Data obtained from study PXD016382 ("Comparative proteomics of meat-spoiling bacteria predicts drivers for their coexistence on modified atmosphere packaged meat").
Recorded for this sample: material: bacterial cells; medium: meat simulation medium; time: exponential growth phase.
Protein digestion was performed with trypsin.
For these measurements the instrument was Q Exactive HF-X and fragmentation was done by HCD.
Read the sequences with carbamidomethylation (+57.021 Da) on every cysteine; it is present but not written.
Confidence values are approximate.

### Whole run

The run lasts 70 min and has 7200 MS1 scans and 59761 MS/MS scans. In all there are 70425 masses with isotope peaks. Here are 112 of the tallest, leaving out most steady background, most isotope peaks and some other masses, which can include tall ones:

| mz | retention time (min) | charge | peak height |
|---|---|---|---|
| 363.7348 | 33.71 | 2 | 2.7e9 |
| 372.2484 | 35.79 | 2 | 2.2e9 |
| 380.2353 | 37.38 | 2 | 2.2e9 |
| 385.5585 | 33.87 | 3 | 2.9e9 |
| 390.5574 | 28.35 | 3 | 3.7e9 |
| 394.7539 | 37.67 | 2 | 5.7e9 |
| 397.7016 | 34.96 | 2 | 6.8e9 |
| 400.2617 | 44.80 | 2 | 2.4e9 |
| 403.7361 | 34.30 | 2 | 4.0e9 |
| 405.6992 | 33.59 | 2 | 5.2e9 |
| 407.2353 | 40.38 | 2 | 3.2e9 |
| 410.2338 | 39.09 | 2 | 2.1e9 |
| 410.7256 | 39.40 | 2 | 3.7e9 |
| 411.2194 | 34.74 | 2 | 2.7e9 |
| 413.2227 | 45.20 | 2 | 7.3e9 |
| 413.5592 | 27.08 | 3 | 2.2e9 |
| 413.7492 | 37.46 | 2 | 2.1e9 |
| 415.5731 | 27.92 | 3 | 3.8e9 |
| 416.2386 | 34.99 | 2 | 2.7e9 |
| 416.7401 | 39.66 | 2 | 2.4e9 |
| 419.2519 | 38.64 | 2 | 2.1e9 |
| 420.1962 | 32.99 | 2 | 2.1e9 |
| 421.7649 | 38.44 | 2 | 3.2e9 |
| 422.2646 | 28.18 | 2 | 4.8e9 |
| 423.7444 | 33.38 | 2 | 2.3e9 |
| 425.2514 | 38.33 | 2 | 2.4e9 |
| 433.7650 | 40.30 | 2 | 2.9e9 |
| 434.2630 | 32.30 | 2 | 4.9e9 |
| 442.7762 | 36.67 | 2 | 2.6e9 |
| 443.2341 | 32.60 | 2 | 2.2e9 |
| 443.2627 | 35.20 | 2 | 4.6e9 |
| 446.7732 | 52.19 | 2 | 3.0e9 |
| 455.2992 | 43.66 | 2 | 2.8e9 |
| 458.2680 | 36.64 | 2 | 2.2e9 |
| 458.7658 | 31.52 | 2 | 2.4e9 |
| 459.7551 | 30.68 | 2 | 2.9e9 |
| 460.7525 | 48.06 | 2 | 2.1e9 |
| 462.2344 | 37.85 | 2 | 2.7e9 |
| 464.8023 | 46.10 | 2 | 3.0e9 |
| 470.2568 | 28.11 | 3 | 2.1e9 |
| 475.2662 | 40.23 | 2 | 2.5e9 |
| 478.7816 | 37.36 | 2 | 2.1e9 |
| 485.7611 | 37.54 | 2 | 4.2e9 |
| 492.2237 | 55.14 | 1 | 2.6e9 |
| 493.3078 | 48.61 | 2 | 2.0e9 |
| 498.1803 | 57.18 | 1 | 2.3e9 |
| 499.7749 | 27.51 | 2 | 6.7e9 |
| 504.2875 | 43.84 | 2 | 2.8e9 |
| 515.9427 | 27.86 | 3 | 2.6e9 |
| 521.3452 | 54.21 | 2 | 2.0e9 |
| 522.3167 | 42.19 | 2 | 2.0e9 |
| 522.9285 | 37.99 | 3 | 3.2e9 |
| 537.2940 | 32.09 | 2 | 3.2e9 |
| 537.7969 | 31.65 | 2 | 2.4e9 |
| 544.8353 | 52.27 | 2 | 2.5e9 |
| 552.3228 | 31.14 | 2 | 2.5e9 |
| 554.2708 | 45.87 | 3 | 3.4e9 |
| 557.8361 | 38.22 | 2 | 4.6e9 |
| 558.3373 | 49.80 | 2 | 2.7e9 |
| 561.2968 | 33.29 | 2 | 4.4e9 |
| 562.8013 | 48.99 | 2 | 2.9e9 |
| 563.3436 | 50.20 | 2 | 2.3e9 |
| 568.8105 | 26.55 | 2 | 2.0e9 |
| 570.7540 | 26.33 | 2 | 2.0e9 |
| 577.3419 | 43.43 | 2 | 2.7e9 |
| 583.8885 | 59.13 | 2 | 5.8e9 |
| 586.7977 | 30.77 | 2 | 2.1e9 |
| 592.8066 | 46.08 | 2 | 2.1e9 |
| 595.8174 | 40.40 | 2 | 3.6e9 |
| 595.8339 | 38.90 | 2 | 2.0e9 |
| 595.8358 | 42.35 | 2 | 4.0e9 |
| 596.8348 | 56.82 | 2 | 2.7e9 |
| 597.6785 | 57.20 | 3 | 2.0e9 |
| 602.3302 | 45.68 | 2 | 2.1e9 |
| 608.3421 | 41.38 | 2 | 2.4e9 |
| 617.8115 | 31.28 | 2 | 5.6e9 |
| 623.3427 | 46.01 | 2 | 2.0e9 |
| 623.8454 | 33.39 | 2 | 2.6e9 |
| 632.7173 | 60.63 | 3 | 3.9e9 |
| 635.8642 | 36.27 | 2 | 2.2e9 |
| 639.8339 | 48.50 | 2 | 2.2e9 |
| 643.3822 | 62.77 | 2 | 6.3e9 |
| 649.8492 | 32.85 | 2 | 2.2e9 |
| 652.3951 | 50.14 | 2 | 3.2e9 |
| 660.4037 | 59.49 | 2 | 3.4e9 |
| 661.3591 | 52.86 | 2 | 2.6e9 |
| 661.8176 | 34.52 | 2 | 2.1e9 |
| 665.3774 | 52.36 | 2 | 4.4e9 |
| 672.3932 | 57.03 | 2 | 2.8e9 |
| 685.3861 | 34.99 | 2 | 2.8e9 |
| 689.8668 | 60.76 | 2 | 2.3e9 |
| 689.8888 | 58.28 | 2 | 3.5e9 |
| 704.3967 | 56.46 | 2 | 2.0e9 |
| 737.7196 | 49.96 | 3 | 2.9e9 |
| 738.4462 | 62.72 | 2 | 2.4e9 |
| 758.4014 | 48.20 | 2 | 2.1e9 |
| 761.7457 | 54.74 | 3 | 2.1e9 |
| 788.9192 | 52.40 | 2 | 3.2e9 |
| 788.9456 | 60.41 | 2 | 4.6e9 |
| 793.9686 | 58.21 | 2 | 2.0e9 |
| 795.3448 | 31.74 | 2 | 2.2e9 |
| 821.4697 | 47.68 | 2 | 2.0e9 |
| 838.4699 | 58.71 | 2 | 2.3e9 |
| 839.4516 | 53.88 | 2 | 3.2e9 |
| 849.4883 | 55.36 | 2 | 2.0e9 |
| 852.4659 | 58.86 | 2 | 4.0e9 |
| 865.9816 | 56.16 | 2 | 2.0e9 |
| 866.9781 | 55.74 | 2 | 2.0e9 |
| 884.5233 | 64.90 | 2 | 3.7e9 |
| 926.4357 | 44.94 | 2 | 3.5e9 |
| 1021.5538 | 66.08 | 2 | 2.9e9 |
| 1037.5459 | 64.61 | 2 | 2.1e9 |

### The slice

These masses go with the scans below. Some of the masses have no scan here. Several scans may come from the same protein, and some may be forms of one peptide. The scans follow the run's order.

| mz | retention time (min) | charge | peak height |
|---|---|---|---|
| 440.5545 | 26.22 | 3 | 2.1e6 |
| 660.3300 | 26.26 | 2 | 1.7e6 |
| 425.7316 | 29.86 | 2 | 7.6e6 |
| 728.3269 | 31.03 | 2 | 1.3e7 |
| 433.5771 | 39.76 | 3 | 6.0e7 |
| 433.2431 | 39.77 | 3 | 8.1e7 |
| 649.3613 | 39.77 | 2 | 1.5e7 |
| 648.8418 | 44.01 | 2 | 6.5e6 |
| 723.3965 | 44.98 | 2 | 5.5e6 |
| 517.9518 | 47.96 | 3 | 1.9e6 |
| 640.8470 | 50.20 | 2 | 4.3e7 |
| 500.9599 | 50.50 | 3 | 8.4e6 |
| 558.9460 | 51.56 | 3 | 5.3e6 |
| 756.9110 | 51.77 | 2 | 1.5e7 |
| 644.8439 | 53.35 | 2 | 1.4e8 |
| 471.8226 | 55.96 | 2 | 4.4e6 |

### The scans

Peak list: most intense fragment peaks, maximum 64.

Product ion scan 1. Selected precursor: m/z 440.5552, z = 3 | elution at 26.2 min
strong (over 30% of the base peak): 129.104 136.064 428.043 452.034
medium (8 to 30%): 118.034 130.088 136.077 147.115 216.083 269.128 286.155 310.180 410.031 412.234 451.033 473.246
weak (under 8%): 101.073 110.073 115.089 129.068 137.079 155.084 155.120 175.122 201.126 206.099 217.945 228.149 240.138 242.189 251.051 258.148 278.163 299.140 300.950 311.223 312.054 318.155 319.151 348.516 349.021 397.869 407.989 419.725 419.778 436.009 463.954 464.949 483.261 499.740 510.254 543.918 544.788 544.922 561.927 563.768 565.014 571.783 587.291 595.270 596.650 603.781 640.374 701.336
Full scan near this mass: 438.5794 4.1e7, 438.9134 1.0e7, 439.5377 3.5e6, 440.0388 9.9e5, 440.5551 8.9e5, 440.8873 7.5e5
Peaks accounted for: 147.12 = y1; 310.18 = y2; 473.25 = y3; 587.29 = y4; 701.34 = y5; 603.78 = y9 2+; 242.19 = b2; 129.10 = y1-H2O; 130.09 = y1-NH3; 571.78 = y9-CH4SO 2+; 595.27 = y9-NH3 2+; 136.08 = Imm-Y; 137.08 = Imm-Y M+1
Candidates, best first:
- LKETM(+15.99)NNYYK (prob. 99%)

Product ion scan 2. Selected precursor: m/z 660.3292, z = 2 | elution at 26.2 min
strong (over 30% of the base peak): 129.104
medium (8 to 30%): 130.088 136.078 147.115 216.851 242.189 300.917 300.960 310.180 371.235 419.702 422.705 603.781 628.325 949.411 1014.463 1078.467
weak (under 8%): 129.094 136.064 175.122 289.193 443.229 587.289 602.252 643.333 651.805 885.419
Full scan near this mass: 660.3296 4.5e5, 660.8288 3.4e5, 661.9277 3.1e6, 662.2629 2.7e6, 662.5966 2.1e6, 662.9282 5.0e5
Same neutral mass as scan 1, at another charge and at about the same time. Shared peaks include scan 1's b2, y1, y2, y4 and y9 2+.
Peaks accounted for: 147.12 = y1; 310.18 = y2; 587.29 = y4; 949.41 = y7; 1078.47 = y8; 603.78 = y9 2+; 242.19 = b2; 371.24 = b3; 129.10 = y1-H2O; 130.09 = y1-NH3; 885.42 = y7-CH4SO; 1014.46 = y8-CH4SO; 628.33 = p-CH4SO 2+; 651.81 = p-NH3 2+; 136.08 = Imm-Y
Candidates, best first:
- LKETM(+15.99)NNYYK (prob. 99%)

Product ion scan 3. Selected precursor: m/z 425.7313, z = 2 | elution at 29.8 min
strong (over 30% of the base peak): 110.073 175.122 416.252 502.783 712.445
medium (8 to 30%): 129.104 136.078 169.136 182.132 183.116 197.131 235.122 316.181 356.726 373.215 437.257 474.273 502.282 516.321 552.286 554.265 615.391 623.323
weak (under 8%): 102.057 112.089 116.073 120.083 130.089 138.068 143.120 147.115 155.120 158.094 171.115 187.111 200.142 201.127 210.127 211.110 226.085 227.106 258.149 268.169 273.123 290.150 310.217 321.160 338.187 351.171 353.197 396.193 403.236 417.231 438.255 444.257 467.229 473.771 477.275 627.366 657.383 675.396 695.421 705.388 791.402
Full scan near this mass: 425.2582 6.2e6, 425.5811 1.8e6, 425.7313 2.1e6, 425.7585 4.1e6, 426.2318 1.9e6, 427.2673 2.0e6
Peaks accounted for: 175.12 = y1; 338.19 = y2; 437.26 = y3; 552.29 = y4; 623.32 = y5; 158.09 = y1-NH3; 321.16 = y2-NH3; 210.13 = b2-H2O; 211.11 = b2-NH3; 396.19 = b4-H2O; 200.14 = a2; 112.09 = Imm-R-NH3; 136.08 = Imm-Y
Candidates, best first:
- QVADVYR (prob. 99%)

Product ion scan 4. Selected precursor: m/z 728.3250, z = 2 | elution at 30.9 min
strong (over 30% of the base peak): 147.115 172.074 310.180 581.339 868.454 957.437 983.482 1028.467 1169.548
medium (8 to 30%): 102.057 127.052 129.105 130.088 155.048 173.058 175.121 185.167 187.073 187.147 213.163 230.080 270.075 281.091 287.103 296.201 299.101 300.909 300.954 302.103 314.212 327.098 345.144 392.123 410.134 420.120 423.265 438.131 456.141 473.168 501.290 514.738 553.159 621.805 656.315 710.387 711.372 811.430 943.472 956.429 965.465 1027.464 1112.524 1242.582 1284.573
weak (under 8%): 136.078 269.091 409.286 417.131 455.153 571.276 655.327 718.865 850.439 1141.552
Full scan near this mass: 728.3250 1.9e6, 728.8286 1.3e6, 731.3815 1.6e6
Peaks accounted for: none made
Candidates, best first: unidentified

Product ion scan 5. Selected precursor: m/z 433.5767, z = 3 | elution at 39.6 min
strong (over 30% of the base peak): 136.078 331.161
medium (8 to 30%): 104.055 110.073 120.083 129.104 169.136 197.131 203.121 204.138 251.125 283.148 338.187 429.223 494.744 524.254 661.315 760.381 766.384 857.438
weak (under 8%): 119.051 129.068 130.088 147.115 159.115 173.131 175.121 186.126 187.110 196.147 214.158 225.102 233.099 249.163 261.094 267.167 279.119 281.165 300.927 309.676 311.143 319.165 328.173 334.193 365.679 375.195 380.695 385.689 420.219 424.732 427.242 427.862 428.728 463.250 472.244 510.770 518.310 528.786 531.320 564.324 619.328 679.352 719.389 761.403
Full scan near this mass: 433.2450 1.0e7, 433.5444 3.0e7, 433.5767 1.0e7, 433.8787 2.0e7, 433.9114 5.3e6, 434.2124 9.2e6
Peaks accounted for: 147.12 = y1; 204.14 = y2; 319.17 = y3; 531.32 = y5; 719.39 = y7; 428.73 = y8 2+; 472.24 = y9 2+; 528.79 = y10 2+; 129.10 = y1-H2O; 130.09 = y1-NH3; 186.13 = y2-H2O; 187.11 = y2-NH3; 420.22 = y8-NH3 2+; 281.17 = b5-H2O 2+; 619.33 = b6-NH3; 309.68 = b6-H2O 2+; 375.20 = b7-H2O 2+; 424.73 = b8-H2O 2+; 214.16 = a2; 427.24 = p-H2O 3+; 104.06 = Imm-M; 110.07 = Imm-H
Candidates, best first:
- QILSHGMVLDGK via the M+1 peak (prob. 99%)

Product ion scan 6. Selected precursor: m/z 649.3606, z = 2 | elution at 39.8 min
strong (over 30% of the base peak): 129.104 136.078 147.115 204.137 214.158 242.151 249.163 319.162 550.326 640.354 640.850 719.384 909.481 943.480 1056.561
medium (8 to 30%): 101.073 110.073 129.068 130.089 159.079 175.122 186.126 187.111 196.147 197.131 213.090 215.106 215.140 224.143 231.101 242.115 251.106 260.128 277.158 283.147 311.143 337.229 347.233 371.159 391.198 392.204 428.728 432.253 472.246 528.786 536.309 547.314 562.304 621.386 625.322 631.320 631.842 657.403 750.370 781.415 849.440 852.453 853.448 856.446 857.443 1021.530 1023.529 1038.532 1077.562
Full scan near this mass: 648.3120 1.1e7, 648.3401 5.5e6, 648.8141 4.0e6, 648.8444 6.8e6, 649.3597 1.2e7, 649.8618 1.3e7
Peaks accounted for: 147.12 = y1; 204.14 = y2; 319.16 = y3; 432.25 = y4; 719.38 = y7; 856.45 = y8; 428.73 = y8 2+; 943.48 = y9; 472.25 = y9 2+; 1056.56 = y10; 528.79 = y10 2+; 242.15 = b2; 129.10 = y1-H2O; 130.09 = y1-NH3; 186.13 = y2-H2O; 187.11 = y2-NH3; 224.14 = b2-H2O; 337.23 = b3-H2O; 562.30 = b5-NH3; 750.37 = b7-NH3; 849.44 = b8-NH3; 1077.56 = b10-NH3; 101.07 = a1; 214.16 = a2; 640.35 = p-H2O 2+; 640.85 = p-NH3 2+; 110.07 = Imm-H
Candidates, best first:
- QILSHGMVLDGK (prob. 99%)

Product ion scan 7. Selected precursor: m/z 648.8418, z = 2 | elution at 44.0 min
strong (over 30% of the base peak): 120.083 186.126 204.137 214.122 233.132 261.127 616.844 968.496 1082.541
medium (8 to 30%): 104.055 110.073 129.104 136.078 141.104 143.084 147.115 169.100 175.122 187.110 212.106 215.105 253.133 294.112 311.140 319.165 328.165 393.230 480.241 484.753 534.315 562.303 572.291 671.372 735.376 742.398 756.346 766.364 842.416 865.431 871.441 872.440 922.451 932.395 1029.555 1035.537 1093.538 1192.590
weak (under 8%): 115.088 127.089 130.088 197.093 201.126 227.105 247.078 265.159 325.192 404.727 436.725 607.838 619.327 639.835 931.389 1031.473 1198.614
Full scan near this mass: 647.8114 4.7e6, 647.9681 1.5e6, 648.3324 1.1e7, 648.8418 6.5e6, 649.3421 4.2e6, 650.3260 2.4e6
Relative to scan 6, this peptide measures about 1.04 Da lighter. Recurring here: scan 6's y1, y2 and y3.
Peaks accounted for: 147.12 = y1; 204.14 = y2; 319.17 = y3; 735.38 = y7; 872.44 = y8; 436.73 = y8 2+; 480.24 = y9 2+; 562.30 = b5; 619.33 = b6; 766.36 = b7; 865.43 = b8; 1093.54 = b10; 129.10 = y1-H2O; 130.09 = y1-NH3; 186.13 = y2-H2O; 187.11 = y2-NH3; 404.73 = y8-CH4SO 2+; 1029.56 = b10-CH4SO; 616.84 = p-CH4SO 2+; 639.84 = p-H2O 2+; 104.06 = Imm-M; 110.07 = Imm-H
Candidates, best first:
- (-17.03)-QILSHGM(+15.99)VLDGK (prob. 99%)

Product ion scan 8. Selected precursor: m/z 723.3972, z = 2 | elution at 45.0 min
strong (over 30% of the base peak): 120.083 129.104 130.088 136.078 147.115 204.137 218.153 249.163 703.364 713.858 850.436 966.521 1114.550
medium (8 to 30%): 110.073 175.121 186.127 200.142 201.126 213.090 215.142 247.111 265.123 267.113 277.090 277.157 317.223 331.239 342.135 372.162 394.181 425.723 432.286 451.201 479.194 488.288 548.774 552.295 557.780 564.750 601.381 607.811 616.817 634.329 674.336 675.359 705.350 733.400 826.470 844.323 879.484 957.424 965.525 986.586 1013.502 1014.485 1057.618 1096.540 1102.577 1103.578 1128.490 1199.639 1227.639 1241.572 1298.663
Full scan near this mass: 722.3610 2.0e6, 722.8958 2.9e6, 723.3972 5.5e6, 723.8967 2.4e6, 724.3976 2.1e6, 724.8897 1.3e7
Peaks accounted for: 147.12 = y1; 218.15 = y2; 331.24 = y3; 432.29 = y4; 703.36 = b6; 850.44 = b7; 425.72 = b7 2+; 1013.50 = b8; 1114.55 = b9; 557.78 = b9 2+; 1227.64 = b10; 1298.66 = b11; 129.10 = y1-H2O; 130.09 = y1-NH3; 200.14 = y2-H2O; 201.13 = y2-NH3; 1096.54 = b9-H2O; 548.77 = b9-H2O 2+; 1199.64 = a10; 215.14 = internal TI; 247.11 = internal YT-H2O; 265.12 = internal YT; 120.08 = Imm-F; 136.08 = Imm-Y
Candidates, best first:
- RSMQTVFYTIAK via the M+1 peak (prob. 99%)

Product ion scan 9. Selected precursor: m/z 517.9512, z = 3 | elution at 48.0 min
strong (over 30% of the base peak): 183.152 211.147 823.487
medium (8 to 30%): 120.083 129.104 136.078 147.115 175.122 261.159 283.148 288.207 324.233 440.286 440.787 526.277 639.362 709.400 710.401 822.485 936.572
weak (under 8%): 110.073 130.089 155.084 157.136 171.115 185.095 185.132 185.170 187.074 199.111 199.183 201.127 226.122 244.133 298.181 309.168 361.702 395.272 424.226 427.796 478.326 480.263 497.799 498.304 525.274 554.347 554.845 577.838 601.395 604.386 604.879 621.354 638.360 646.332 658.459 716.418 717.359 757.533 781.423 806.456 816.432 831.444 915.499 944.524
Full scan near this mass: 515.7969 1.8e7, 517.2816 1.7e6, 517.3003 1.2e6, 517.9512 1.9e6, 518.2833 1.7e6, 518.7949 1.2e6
Peaks accounted for: 147.12 = y1; 716.42 = y6; 831.44 = y7; 944.52 = y8; 577.84 = y10 2+; 621.35 = y11 2+; 129.10 = y1-H2O; 130.09 = y1-NH3; 283.15 = a2; 120.08 = Imm-F; 136.08 = Imm-Y
Candidates, best first:
- YFSPLIN(+0.98)GQLDRK (prob. 75%)

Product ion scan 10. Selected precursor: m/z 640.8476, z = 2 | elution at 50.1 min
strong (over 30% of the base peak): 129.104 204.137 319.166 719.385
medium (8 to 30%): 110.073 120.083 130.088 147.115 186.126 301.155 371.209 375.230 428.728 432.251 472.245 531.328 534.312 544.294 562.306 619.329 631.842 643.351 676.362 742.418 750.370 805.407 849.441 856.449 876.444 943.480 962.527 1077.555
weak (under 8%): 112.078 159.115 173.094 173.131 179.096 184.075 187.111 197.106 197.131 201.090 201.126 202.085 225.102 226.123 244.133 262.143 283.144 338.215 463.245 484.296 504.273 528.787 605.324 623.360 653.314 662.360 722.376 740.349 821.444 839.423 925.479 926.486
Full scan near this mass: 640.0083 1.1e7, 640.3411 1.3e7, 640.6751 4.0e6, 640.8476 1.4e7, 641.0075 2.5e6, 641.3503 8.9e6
Against scan 7, the neutral mass is about 15.99 Da lighter. The peaks in common include scan 7's b5, b6, y1, y2 and y3. Moved by the same mass: scan 7's b7 to 750.37, b8 to 849.44, b10 to 1077.56, y7 to 719.39, y8 to 856.45.
Peaks accounted for: 147.12 = y1; 204.14 = y2; 319.17 = y3; 432.25 = y4; 662.36 = y6; 719.39 = y7; 856.45 = y8; 428.73 = y8 2+; 943.48 = y9; 472.25 = y9 2+; 528.79 = y10 2+; 338.22 = b3; 562.31 = b5; 619.33 = b6; 750.37 = b7; 849.44 = b8; 962.53 = b9; 1077.56 = b10; 129.10 = y1-H2O; 130.09 = y1-NH3; 186.13 = y2-H2O; 187.11 = y2-NH3; 301.16 = y3-H2O; 839.42 = y8-NH3; 544.29 = b5-H2O; 197.13 = a2; 534.31 = a5; 722.38 = a7; 821.44 = a8; 631.84 = p-H2O 2+; 173.13 = internal LS-CO; 197.11 = internal SH-CO; 201.13 = internal LS; 225.10 = internal SH; 110.07 = Imm-H
Candidates, best first:
- (-17.03)-QILSHGMVLDGK (prob. 99%)

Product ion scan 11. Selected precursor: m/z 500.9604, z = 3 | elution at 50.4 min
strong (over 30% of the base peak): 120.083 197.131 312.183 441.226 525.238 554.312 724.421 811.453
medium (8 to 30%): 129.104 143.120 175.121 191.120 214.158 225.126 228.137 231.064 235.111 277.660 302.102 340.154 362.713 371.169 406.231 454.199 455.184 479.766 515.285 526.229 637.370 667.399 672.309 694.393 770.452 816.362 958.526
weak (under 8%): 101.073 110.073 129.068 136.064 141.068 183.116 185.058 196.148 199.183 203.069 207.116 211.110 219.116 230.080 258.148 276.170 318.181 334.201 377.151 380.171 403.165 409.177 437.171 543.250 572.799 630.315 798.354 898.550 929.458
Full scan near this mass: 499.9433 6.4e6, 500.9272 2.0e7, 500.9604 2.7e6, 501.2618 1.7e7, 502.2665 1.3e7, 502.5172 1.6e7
Peaks accounted for: 318.18 = y3; 770.45 = y7; 898.55 = y8; 637.37 = y11 2+; 694.39 = y12 2+; 228.14 = b2; 129.10 = y1-H2O; 211.11 = b2-NH3; 811.45 = b7-NH3; 406.23 = b7-NH3 2+; 120.08 = Imm-F
Candidates, best first:
- LNDFLKPELLGNK (prob. 90%)
Likely interfering peptide: QLDDAFSGIIEHR, 3+, precursor 500.93. Ions: 175.12 = y1; 312.18 = y2; 441.23 = y3; 543.25 = b5; 554.31 = y4; 667.40 = y5; 724.42 = y6; 958.53 = y8

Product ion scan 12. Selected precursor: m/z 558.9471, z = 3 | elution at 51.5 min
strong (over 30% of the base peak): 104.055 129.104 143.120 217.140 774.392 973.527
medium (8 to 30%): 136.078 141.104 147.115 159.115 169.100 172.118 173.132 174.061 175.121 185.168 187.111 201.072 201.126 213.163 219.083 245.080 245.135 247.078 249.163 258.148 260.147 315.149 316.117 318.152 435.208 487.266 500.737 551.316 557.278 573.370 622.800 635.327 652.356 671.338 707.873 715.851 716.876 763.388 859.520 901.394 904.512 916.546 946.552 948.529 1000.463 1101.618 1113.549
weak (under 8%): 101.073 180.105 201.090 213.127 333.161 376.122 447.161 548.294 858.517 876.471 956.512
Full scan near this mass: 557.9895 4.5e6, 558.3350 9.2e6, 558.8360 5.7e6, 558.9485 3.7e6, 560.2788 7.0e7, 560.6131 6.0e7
Peaks accounted for: 175.12 = y1; 671.34 = y5; 901.39 = y7; 1000.46 = y8; 500.74 = y8 2+; 1113.55 = y9; 557.28 = y9 2+; 622.80 = y10 2+; 715.85 = y12 2+; 245.14 = b2; 763.39 = y13-H2O 2+; 217.14 = a2; 318.15 = internal SVM; 104.06 = Imm-M
Candidates, best first:
- MISVMLVDDHEMVR (prob. 99%)

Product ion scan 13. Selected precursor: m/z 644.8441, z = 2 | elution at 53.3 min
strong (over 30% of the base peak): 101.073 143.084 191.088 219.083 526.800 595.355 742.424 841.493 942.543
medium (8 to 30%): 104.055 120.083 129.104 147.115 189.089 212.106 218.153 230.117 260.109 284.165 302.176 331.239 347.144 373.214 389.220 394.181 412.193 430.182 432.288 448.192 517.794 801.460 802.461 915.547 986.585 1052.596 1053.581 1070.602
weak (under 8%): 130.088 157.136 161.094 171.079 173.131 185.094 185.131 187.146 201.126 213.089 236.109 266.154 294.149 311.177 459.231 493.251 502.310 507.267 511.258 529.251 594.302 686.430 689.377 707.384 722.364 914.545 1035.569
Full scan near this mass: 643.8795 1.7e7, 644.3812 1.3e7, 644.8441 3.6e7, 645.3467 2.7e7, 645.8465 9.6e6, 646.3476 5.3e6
Peaks accounted for: 147.12 = y1; 218.15 = y2; 331.24 = y3; 432.29 = y4; 595.36 = y5; 742.42 = y6; 841.49 = y7; 942.54 = y8; 1070.60 = y9; 219.08 = b2; 347.14 = b3; 448.19 = b4; 129.10 = y1-H2O; 130.09 = y1-NH3; 201.13 = y2-NH3; 1052.60 = y9-H2O; 1053.58 = y9-NH3; 526.80 = y9-H2O 2+; 430.18 = b4-H2O; 529.25 = b5-H2O; 191.09 = a2; 157.14 = internal IA-CO; 185.13 = internal IA; 212.11 = internal QT-H2O; 230.12 = internal QT; 260.11 = internal MQ; 394.18 = internal FYT-H2O; 412.19 = internal FYT; 101.07 = Imm-Q; 104.06 = Imm-M; 120.08 = Imm-F
Candidates, best first:
- SMQTVFYTIAK (prob. 99%)
Likely interfering peptide: TSLAIDAIINQK, 2+, precursor 643.88. Ions: 189.09 = b2; 302.18 = b3; 373.21 = b4; 389.22 = y3; 686.43 = y6; 801.46 = y7; 914.55 = y8

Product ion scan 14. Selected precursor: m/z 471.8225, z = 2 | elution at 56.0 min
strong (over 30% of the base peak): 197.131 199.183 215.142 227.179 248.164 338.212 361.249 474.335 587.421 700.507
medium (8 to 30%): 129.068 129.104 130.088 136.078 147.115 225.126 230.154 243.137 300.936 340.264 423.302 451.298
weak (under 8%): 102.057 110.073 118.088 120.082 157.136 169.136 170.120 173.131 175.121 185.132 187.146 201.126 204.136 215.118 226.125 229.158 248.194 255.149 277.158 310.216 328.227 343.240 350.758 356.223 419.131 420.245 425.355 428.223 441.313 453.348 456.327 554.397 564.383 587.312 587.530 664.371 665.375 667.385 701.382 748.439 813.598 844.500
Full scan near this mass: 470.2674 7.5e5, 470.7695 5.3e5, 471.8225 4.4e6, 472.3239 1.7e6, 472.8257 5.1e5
Peaks accounted for: 147.12 = y1; 248.16 = y2; 361.25 = y3; 474.34 = y4; 587.42 = y5; 700.51 = y6; 350.76 = y6 2+; 813.60 = y7; 243.14 = b2; 356.22 = b3; 129.10 = y1-H2O; 130.09 = y1-NH3; 230.15 = y2-H2O; 343.24 = y3-H2O; 456.33 = y4-H2O; 229.16 = y4-NH3 2+; 225.13 = b2-H2O; 338.21 = b3-H2O; 451.30 = b4-H2O; 564.38 = b5-H2O; 102.06 = a1; 215.14 = a2; 328.23 = a3; 199.18 = internal IL-CO; 227.18 = internal IL; 340.26 = internal ILL; 441.31 = internal LLIT; 453.35 = internal ILLL
Candidates, best first:
- EILLLITK (prob. 95%)

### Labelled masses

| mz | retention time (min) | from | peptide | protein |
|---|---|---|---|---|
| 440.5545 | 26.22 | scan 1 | LKETM(+15.99)NNYYK | Phospholipase (A0A1D2KBV0) |
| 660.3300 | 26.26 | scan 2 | LKETM(+15.99)NNYYK | Phospholipase (A0A1D2KBV0) |
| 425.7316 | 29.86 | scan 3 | QVADVYR | ileS |
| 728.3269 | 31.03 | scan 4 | not assigned | - |
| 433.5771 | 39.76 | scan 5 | QILSHGMVLDGK via the M+1 peak | ileS |
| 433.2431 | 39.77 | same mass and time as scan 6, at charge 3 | QILSHGMVLDGK | ileS |
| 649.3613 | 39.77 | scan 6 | QILSHGMVLDGK | ileS |
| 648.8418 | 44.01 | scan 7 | (-17.03)-QILSHGM(+15.99)VLDGK | ileS |
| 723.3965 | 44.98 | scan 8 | RSMQTVFYTIAK via the M+1 peak | ileS |
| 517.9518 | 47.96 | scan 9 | YFSPLIN(+0.98)GQLDRK (uncertain) | Phospholipase (A0A1D2KBV0), if the peptide is right |
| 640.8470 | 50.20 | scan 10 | (-17.03)-QILSHGMVLDGK | ileS |
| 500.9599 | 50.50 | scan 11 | LNDFLKPELLGNK | Cadherin domain-containing protein (A0A1D2LFK6) |
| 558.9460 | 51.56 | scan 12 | MISVMLVDDHEMVR | liaR |
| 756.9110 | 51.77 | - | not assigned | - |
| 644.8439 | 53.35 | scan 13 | SMQTVFYTIAK | ileS |
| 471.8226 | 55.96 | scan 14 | EILLLITK | liaR |

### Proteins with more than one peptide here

- Scans 3, 5, 6, 7, 8, 10 and 13: 4 peptides of Isoleucine--tRNA ligase (ileS, A0A1D2JR27). These scans cover residues 579-590, 638-644 and 737-748 of its 926 residues.
- Scans 12 and 14: 2 peptides of DNA-binding response regulator (liaR, A0A1D2LZD5). These scans cover residues 1-14 and 155-162 of its 210 residues.